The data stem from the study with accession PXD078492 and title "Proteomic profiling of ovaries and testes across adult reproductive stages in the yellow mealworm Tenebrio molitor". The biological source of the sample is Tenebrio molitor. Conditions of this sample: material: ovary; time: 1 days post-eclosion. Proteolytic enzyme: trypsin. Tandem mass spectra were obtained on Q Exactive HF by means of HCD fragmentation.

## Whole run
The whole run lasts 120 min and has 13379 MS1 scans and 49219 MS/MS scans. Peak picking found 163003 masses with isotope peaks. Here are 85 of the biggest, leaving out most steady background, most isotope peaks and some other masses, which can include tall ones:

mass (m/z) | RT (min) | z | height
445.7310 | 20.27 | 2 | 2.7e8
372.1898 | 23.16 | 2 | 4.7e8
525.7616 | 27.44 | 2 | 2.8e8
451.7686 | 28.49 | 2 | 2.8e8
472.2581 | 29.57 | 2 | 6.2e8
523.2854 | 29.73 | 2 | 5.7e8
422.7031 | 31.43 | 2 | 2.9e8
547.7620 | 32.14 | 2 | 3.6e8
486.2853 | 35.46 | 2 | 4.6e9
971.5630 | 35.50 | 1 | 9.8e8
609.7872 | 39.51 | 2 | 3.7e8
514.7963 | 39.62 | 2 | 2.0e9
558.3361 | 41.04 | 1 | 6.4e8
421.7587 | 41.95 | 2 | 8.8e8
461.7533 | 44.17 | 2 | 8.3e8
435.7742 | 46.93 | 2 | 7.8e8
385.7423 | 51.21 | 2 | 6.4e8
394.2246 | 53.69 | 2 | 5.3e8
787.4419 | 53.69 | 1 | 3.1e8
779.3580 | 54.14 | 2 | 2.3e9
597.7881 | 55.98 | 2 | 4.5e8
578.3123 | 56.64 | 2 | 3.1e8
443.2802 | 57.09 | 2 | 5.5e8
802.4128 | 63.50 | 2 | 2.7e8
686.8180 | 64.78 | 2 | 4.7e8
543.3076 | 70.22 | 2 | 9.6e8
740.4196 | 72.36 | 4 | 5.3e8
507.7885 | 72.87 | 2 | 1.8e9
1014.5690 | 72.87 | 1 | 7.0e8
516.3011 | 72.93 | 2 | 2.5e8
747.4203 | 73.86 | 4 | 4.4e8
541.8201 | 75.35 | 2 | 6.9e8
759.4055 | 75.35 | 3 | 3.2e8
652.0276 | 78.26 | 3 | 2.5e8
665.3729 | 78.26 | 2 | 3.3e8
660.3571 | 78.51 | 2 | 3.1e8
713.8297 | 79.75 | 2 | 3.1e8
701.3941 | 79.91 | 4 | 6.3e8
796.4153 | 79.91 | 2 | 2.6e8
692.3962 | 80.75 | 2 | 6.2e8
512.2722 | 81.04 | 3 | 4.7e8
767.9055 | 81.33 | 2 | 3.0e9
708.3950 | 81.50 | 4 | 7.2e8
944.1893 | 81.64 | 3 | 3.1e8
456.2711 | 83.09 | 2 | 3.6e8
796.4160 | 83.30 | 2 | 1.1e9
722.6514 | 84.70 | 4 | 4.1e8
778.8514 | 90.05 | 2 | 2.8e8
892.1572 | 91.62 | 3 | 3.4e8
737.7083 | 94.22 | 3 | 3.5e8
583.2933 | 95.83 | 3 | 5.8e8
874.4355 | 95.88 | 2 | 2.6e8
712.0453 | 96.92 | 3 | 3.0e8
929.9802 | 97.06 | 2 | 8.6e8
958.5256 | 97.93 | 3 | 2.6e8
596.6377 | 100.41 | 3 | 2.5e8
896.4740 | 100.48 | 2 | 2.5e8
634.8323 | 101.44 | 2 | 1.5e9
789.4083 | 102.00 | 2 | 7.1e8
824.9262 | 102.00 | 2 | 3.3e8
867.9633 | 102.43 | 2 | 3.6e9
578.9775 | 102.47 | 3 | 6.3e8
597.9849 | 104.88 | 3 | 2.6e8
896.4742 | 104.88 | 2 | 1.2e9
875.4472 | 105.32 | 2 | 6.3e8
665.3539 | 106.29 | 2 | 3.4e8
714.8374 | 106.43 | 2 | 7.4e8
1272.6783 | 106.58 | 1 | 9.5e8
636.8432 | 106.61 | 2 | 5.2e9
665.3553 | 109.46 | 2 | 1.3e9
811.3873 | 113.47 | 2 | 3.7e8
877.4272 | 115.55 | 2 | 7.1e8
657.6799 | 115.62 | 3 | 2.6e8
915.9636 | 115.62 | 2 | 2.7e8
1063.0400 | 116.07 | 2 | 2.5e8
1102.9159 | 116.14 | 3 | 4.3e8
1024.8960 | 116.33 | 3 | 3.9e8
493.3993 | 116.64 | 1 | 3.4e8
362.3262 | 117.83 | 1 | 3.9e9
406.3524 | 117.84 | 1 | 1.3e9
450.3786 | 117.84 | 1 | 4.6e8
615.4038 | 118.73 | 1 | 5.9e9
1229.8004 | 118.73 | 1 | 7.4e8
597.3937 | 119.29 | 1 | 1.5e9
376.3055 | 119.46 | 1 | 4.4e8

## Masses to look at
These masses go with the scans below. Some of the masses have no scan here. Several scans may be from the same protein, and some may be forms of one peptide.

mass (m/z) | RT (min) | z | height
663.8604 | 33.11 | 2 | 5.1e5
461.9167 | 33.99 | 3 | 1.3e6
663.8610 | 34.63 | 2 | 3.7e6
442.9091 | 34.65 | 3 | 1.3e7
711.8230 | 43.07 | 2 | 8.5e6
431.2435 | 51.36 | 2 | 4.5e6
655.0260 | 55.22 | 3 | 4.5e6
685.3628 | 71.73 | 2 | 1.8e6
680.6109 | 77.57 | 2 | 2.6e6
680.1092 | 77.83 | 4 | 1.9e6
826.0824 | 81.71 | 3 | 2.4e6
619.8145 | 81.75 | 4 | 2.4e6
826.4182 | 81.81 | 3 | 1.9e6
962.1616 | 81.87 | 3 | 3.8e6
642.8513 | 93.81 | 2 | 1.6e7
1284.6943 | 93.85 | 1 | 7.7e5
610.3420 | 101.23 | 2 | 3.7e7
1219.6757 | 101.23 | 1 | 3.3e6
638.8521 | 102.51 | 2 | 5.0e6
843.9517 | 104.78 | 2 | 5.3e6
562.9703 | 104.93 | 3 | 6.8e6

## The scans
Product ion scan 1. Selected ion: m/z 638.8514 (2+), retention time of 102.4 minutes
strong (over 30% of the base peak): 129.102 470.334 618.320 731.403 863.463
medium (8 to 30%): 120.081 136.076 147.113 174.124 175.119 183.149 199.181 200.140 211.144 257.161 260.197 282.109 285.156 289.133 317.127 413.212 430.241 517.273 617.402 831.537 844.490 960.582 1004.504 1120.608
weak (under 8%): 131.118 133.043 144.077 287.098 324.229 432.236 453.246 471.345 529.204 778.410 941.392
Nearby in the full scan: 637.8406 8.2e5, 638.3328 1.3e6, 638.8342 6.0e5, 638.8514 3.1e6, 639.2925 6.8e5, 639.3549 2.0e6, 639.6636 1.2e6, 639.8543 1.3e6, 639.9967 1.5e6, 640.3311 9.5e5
Peak identities:
- 147.11: y1 +K
- 260.20: y2 +L
- 470.33: y4 +PI
- 617.40: y5 +F
- 831.54: y7 +TL
- 960.58: y8 +E
- 1120.61: y9 +C[+57.0215]
- 317.13: b2 +[+57.0215]-VC[+57.0215]
- 529.20: b4-H2O
- 129.10: a1
- 289.13: a2
- 324.23: int(PIL)
- 120.08: Imm-F
- 133.04: Imm-C(cam)
Matches:
* [+57.0215]-VC[+57.0215]ETLFPILK (good, 90%)

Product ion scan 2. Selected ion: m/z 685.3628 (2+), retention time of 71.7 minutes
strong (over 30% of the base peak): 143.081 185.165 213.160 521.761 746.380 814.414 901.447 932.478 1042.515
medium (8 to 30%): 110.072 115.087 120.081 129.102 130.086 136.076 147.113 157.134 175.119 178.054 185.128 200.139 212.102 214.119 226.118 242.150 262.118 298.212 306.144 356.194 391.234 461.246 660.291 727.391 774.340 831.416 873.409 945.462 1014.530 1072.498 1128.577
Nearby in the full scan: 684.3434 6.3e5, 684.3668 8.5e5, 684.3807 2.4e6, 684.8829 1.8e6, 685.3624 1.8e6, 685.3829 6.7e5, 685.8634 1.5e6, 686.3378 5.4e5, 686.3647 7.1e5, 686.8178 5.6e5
Peak identities:
- 175.12: y1 +R
- 727.39: y7
- 814.41: y8 +S
- 901.45: y9 +S
- 1014.53: y10 +L
- 1128.58: y11 +N
- 143.08: b1 +[+43.0058]-V
- 242.15: b2 +V
- 356.19: b3 +N
- 115.09: a1
- 110.07: Imm-H
Matches:
* [+43.0058]-VVNLSSSAGHLSR (fair, 80%)

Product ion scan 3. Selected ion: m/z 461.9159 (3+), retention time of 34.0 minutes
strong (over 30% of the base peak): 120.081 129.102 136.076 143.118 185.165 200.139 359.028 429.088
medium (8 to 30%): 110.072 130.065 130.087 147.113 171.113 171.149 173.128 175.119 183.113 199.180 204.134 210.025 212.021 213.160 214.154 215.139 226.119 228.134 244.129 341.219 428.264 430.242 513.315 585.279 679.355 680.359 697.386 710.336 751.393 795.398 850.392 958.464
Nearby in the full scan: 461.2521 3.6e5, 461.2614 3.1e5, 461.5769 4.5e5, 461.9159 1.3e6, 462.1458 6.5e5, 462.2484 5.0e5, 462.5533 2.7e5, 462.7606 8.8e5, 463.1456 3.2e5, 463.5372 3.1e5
Peak identities:
- 175.12: y1 +R
- 697.39: y6
- 958.46: y9 +SSS
- 679.36: y6-H2O
- 680.36: y6-NH3
- 171.15: a2
- 110.07: Imm-H
Matches:
* VVNLSSSAGH[+57.0215]LSR (speculative, 35%)

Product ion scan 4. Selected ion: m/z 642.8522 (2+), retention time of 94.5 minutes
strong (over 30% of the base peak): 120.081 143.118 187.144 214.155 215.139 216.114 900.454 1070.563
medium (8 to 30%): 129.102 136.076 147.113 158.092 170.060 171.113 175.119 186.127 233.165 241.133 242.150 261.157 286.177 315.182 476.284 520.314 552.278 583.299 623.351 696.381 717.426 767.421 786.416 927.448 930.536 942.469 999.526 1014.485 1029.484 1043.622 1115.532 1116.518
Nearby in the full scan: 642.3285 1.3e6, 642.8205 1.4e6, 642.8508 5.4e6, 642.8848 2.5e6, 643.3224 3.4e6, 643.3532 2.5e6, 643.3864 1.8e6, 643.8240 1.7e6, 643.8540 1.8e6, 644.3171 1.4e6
Peak identities:
- 175.12: y1 +R
- 476.28: y4 +STL
- 623.35: y5 +F
- 786.42: y6 +Y
- 900.45: y7 +N
- 999.53: y8 +V
- 1070.56: y9 +A
- 215.14: b2 +TI
- 286.18: b3 +A
- 158.09: y1-NH3
- 187.14: a2
- 120.08: Imm-F
- 136.08: Imm-Y
Matches:
* TIAVNYFSTLR (firm, 99%)
Probable second peptide in the scan: AVTSC[+57.0215]ALNFFR/2 at m/z 643.32, with b2 171.11, y4 583.30, y5 696.38, y6 767.42, y7 927.45, y8 1014.49, y9 1115.53

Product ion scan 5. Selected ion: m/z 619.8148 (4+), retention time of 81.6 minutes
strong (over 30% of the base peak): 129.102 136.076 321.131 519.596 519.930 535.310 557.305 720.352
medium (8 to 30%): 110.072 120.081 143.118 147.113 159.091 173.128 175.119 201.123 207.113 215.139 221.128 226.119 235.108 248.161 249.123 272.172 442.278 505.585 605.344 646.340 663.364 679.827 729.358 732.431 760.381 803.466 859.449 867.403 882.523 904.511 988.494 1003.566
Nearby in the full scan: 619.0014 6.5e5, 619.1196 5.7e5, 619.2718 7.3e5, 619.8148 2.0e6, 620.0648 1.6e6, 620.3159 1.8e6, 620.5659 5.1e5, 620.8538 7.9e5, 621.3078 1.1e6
Peak identities:
- 147.11: y1 +K
- 248.16: y2 +T
- 535.31: y5 +SSI
- 663.36: y6 +Q
- 729.36: b12^2
- 129.10: y1-H2O
- 646.34: y6-NH3
- 720.35: b12-H2O^2
- 215.14: a2
- 110.07: Imm-H
- 120.08: Imm-F
- 136.08: Imm-Y
Matches:
* ELGYKPEFHQLDINEQSSITK (good, 90%)

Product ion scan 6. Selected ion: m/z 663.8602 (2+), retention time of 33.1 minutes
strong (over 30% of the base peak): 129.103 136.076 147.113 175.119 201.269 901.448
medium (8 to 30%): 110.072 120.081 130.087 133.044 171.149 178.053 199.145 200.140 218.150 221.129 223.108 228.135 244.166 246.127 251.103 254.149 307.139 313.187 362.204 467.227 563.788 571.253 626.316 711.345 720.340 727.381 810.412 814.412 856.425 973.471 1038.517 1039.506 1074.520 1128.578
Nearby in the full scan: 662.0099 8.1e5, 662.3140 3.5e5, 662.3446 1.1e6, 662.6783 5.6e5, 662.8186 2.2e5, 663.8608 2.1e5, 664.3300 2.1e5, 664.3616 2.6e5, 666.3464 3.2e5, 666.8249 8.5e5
Peak identities:
- 175.12: y1 +R
- 727.38: y7
- 814.41: y8 +S
- 901.45: y9 +S
- 1128.58: y11 +NL
- 199.15: b2 +VV
- 313.19: b3 +N
- 171.15: a2
- 110.07: Imm-H
Matches:
* VVNLSSSAGHLSR (firm, 99%)

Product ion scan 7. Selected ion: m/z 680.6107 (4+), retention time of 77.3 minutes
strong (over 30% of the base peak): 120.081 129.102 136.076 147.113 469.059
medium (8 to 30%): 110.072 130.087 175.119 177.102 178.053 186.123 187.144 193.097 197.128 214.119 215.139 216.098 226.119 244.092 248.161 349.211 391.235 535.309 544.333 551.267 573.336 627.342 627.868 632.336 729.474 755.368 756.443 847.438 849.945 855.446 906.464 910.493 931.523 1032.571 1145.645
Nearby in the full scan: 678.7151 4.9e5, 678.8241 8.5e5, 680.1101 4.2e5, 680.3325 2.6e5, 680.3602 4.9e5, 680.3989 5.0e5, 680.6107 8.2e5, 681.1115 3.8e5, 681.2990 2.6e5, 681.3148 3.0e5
Peak identities:
- 147.11: y1 +K
- 248.16: y2 +T
- 535.31: y5 +SSI
- 849.95: b14^2
- 129.10: y1-H2O
- 130.09: y1-NH3
- 110.07: Imm-H
- 120.08: Imm-F
- 136.08: Imm-Y
Matches:
* LKELGYKPEFHQLDINEQSSITK isolated at M+2 (tentative, 60%)

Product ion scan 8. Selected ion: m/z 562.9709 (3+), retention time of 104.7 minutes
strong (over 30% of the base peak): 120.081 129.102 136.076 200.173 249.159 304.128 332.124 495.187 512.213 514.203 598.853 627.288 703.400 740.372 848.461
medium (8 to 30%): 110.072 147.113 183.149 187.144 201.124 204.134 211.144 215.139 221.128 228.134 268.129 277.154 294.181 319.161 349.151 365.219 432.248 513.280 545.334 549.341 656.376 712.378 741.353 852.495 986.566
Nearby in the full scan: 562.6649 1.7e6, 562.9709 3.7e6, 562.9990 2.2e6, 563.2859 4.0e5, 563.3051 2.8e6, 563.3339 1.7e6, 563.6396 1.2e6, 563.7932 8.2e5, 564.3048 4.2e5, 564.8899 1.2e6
Peak identities:
- 147.11: y1 +K
- 294.18: y2 +F
- 365.22: y3 +A
- 549.34: y5 +AI
- 848.46: y8 +NNA
- 514.20: b5
- 627.29: b6 +L
- 740.37: b7 +L
- 129.10: y1-H2O
- 277.15: y2-NH3
- 712.38: a7
- 110.07: Imm-H
- 120.08: Imm-F
Matches:
* HGGFDLLVNNAAIAFK (firm, 99%)

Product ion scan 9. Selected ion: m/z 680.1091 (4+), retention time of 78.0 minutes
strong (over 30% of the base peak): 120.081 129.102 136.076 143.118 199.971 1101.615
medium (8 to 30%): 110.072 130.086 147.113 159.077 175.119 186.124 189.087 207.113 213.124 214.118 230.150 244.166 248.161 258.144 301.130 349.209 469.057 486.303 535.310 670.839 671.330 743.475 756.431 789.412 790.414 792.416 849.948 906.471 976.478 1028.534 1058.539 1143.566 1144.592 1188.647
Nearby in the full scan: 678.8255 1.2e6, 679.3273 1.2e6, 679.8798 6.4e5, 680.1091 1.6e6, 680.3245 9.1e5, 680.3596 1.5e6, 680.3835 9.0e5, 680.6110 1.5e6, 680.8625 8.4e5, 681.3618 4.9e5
Relative to scan 5, the neutral mass is about 241.18 Da heavier. The peaks in common include scan 5's y1, y2 and y5. Shifted by that mass, divided by the ion's charge: that scan's b12^2 to 849.95 (b14^2 here).
Peak identities:
- 147.11: y1 +K
- 248.16: y2 +T
- 535.31: y5 +SSI
- 792.42: y7 +EQ
- 849.95: b14^2
- 129.10: y1-H2O
- 130.09: y1-NH3
- 230.15: y2-H2O
- 110.07: Imm-H
- 120.08: Imm-F
- 136.08: Imm-Y
Matches:
* LKELGYKPEFHQLDINEQSSITK (good, 90%)

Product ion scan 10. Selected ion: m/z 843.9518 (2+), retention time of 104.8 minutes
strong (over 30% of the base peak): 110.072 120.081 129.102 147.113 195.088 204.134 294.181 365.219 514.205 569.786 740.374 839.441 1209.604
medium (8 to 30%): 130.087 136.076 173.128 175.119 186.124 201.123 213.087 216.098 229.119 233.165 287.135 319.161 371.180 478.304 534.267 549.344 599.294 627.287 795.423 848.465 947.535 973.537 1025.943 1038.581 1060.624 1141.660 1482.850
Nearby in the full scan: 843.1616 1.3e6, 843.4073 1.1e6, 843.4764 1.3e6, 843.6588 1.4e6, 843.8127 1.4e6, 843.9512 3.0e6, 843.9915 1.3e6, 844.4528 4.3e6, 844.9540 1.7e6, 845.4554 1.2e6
The same neutral mass as scan 8, at another charge and at about the same time. Shared peaks include that scan's b5, b6, b7, y1, y2, y3, y5 and y8.
Peak identities:
- 147.11: y1 +K
- 294.18: y2 +F
- 365.22: y3 +A
- 478.30: y4 +I
- 549.34: y5 +A
- 848.47: y8 +NNA
- 947.54: y9 +V
- 1060.62: y10 +L
- 195.09: b2 +HG
- 514.21: b5 +GFD
- 627.29: b6 +L
- 740.37: b7 +L
- 839.44: b8 +V
- 534.27: b10^2 +NN
- 569.79: b11^2 +A
- 1209.60: b12 +A
- 129.10: y1-H2O
- 130.09: y1-NH3
- 599.29: a6
- 201.12: int(DL-CO)
- 229.12: int(DL)
- 110.07: Imm-H
- 120.08: Imm-F
Matches:
* HGGFDLLVNNAAIAFK (firm, 99%)

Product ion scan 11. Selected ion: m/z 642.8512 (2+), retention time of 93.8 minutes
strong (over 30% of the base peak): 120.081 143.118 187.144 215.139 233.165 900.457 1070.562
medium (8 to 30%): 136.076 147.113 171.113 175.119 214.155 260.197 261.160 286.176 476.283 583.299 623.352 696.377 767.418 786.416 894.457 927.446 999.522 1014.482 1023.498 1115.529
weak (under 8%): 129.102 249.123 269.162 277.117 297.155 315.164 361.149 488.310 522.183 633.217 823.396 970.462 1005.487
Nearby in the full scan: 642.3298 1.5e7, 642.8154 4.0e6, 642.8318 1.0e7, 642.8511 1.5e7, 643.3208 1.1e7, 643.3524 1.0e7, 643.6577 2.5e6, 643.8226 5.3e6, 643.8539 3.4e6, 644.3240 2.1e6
Same precursor as scan 4. Shared peaks include scan 4's b3, y1, y4, y5, y6, y7, y8 and y9.
Peak identities:
- 175.12: y1 +R
- 476.28: y4 +STL
- 623.35: y5 +F
- 786.42: y6 +Y
- 900.46: y7 +N
- 999.52: y8 +V
- 1070.56: y9 +A
- 215.14: b2 +TI
- 286.18: b3 +A
- 187.14: a2
- 120.08: Imm-F
- 136.08: Imm-Y
Matches:
* TIAVNYFSTLR (firm, 99%)
Probable second peptide in the scan: AVTSC[+57.0215]ALNFFR/2 at m/z 643.32, with b2 171.11, y4 583.30, y6 767.42, y7 927.45, y8 1014.48, y9 1115.53

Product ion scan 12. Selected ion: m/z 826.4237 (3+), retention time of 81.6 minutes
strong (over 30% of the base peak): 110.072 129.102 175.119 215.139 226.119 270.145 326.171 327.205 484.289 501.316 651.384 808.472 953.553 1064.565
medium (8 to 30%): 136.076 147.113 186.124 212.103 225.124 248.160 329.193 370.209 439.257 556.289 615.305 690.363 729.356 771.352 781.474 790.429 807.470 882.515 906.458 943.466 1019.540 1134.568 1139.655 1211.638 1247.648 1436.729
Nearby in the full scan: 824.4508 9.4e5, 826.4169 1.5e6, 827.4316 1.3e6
Peak identities:
- 147.11: y1 +K
- 248.16: y2 +T
- 906.46: y8
- 1019.54: y9 +I
- 1134.57: y10 +D
- 1247.65: y11 +L
- 943.47: y16^2
- 615.31: b10^2
- 729.36: b12^2 +LD
- 129.10: y1-H2O
- 225.12: b2-H2O
- 215.14: a2
- 110.07: Imm-H
- 136.08: Imm-Y
Matches:
* ELGYKPEFHQLDINEQSSITK isolated at M+1 (good, 90%)

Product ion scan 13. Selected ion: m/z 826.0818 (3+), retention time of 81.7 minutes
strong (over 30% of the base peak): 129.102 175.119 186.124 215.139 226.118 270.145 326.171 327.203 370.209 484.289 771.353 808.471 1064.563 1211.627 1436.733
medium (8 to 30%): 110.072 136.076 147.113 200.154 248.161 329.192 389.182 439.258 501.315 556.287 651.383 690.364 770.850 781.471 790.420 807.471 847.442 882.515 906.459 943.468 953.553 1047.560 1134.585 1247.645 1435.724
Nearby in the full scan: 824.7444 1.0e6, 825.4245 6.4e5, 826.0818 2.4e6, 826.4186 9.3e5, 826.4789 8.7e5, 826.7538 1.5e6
Peak identities:
- 147.11: y1 +K
- 248.16: y2 +T
- 906.46: y8
- 1247.65: y11 +LDI
- 943.47: y16^2
- 129.10: y1-H2O
- 215.14: a2
- 110.07: Imm-H
- 136.08: Imm-Y
Matches:
* ELGYKPEFHQLDINEQSSITK (good, 90%)

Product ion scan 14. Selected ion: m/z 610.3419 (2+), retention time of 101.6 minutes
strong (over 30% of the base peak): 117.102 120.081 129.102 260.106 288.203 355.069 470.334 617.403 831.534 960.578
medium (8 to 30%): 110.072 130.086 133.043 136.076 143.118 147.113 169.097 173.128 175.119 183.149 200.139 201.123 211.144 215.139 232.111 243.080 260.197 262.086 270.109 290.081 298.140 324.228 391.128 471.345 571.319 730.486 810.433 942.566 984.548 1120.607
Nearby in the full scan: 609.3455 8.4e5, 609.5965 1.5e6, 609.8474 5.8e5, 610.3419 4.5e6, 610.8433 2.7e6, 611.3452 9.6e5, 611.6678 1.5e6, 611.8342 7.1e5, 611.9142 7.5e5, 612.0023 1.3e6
Compared with scan 1, the neutral mass is about 57.02 Da lighter. Recurring here: that scan's y1, y2, y4, y5, y7, y8 and y9. Shifted by that mass: that scan's b2 to 260.11.
Peak identities:
- 147.11: y1 +K
- 260.20: y2 +L
- 470.33: y4 +PI
- 617.40: y5 +F
- 730.49: y6 +L
- 831.53: y7 +T
- 960.58: y8 +E
- 1120.61: y9 +C[+57.0215]
- 260.11: b2 +VC[+57.0215]
- 129.10: y1-H2O
- 130.09: y1-NH3
- 942.57: y8-H2O
- 232.11: a2
- 183.15: int(PI-CO)
- 211.14: int(PI)
- 215.14: int(TL)
- 262.09: int(C[+57.0215]E-CO)
- 290.08: int(C[+57.0215]E)
- 324.23: int(PIL)
- 391.13: int(C[+57.0215]ET)
- 120.08: Imm-F
- 133.04: Imm-C(cam)
Matches:
* VC[+57.0215]ETLFPILK (firm, 99%)

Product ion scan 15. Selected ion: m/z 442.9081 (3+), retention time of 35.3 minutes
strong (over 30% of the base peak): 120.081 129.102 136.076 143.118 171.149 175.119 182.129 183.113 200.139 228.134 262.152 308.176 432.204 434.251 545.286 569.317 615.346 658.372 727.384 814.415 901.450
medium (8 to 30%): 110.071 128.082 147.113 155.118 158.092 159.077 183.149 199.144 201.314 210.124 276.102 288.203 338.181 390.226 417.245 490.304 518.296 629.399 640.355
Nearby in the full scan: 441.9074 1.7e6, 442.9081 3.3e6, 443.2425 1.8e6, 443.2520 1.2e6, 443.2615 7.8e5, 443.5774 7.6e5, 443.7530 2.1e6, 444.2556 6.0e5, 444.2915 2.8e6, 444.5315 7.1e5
The same neutral mass as scan 6, at another charge, but 2 min later. The peaks in common include that scan's b2, y1, y7, y8 and y9.
Peak identities:
- 175.12: y1 +R
- 262.15: y2 +S
- 569.32: y5 +GHL
- 640.36: y6 +A
- 727.38: y7 +S
- 814.42: y8 +S
- 901.45: y9 +S
- 199.14: b2 +VV
- 158.09: y1-NH3
- 171.15: a2
- 338.18: int(HLS)
- 110.07: Imm-H
Matches:
* VVNLSSSAGHLSR (firm, 99%)

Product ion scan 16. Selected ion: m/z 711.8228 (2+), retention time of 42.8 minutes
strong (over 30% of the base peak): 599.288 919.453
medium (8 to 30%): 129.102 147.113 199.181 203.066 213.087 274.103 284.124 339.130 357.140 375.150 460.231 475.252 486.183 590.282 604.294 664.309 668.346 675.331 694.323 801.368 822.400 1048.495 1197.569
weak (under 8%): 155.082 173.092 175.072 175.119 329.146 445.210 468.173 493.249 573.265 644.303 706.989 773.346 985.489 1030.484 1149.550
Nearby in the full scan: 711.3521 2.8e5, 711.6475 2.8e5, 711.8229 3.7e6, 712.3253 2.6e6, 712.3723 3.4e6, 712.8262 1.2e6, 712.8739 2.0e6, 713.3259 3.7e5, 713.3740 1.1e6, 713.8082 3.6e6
Peak identities:
- 147.11: y1 +K
- 475.25: y4 +QAE
- 604.29: y5 +E
- 675.33: y6 +A
- 822.40: y7 +F
- 919.45: y8 +P
- 460.23: y8^2
- 1048.50: y9 +E
- 1149.55: y10 +T
- 203.07: b2 +SD
- 274.10: b3 +A
- 375.15: b4 +T
- 129.10: y1-H2O
- 1030.48: y9-H2O
- 357.14: b4-H2O
- 486.18: b5-H2O
- 175.07: a2
- 155.08: int(AT-H2O)
- 173.09: int(AT)
- 329.15: int(AEQ)
- 445.21: int(EPFA)
- 573.27: int(PFAEQ)
- 644.30: int(PFAEQA)
Matches:
* SDATEPFAEQAEK (firm, 99%)
Probable second peptide in the scan: LLPDALHTQC[+57.0215]QK/2 at m/z 712.37, with y5 664.31, y6 801.37, y8 985.49, y10 1197.57

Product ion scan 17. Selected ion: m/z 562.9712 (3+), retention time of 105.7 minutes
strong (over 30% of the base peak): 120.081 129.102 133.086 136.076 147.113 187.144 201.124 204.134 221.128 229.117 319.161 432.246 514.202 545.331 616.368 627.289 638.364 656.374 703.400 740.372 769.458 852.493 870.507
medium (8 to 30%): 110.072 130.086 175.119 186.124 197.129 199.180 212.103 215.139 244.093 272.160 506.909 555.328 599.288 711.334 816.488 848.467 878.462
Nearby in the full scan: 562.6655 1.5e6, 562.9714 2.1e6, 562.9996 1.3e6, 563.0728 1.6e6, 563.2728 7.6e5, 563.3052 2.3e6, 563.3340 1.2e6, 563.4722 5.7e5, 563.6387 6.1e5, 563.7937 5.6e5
Same precursor as scan 8. The peaks in common include that scan's b5, b6, b7, y1 and y8.
Peak identities:
- 147.11: y1 +K
- 848.47: y8
- 514.20: b5
- 627.29: b6 +L
- 740.37: b7 +L
- 129.10: y1-H2O
- 130.09: y1-NH3
- 110.07: Imm-H
- 120.08: Imm-F
Matches:
* HGGFDLLVNNAAIAFK (good, 90%)
Probable second peptide in the scan: LREGVTLTLSALIDGK/3 at m/z 562.67, with y2 204.13, y3 319.16, y4 432.25, y5 545.33, b5 555.33, y6 616.37, b6 656.37, y7 703.40, b7 769.46, y8 816.49, b8 870.51

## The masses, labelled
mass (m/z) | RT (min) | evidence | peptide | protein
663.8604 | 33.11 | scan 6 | VVNLSSSAGHLSR | carbonyl reductase (NADPH) (A0A8J6HKG1)
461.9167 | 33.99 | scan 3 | VVNLSSSAGH[+57.0215]LSR (only a guess) | carbonyl reductase (NADPH) (A0A8J6HKG1), if the peptide is right
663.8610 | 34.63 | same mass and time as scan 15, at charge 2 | VVNLSSSAGHLSR | carbonyl reductase (NADPH) (A0A8J6HKG1)
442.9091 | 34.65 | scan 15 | VVNLSSSAGHLSR | carbonyl reductase (NADPH) (A0A8J6HKG1)
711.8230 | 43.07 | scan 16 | SDATEPFAEQAEK | carbonyl reductase (NADPH) (A0A8J6HKG1)
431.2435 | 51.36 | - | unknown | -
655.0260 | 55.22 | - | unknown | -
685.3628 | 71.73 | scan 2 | [+43.0058]-VVNLSSSAGHLSR (uncertain) | carbonyl reductase (NADPH) (A0A8J6HKG1), if the peptide is right
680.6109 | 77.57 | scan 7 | LKELGYKPEFHQLDINEQSSITK isolated at M+2 (uncertain) | carbonyl reductase (NADPH) (A0A8J6HKG1), if the peptide is right
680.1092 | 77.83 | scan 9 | LKELGYKPEFHQLDINEQSSITK | carbonyl reductase (NADPH) (A0A8J6HKG1)
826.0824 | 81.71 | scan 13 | ELGYKPEFHQLDINEQSSITK | carbonyl reductase (NADPH) (A0A8J6HKG1)
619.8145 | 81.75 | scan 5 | ELGYKPEFHQLDINEQSSITK | carbonyl reductase (NADPH) (A0A8J6HKG1)
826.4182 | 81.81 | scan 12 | ELGYKPEFHQLDINEQSSITK isolated at M+1 | carbonyl reductase (NADPH) (A0A8J6HKG1)
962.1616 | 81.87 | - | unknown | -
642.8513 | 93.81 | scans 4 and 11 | TIAVNYFSTLR | carbonyl reductase (NADPH) (A0A8J6HKG1)
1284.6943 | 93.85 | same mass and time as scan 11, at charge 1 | TIAVNYFSTLR | carbonyl reductase (NADPH) (A0A8J6HKG1)
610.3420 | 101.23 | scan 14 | VC[+57.0215]ETLFPILK | carbonyl reductase (NADPH) (A0A8J6HKG1)
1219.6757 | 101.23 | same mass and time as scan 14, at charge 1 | VC[+57.0215]ETLFPILK | carbonyl reductase (NADPH) (A0A8J6HKG1)
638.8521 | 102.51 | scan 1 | [+57.0215]-VC[+57.0215]ETLFPILK | carbonyl reductase (NADPH) (A0A8J6HKG1)
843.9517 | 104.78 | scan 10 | HGGFDLLVNNAAIAFK | carbonyl reductase (NADPH) (A0A8J6HKG1)
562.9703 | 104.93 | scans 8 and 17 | HGGFDLLVNNAAIAFK | carbonyl reductase (NADPH) (A0A8J6HKG1)

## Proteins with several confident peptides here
- Scans 1, 4, 5, 6, 8, 9, 10, 11, 12, 13, 14, 15, 16 and 17: 7 peptides of carbonyl reductase (NADPH) (GEV33_006520, A0A8J6HKG1). These scans cover residues 1445-1467, 1476-1525 and 1530-1542 of its 2043 residues. Scans 2, 3 and 7 may belong here too.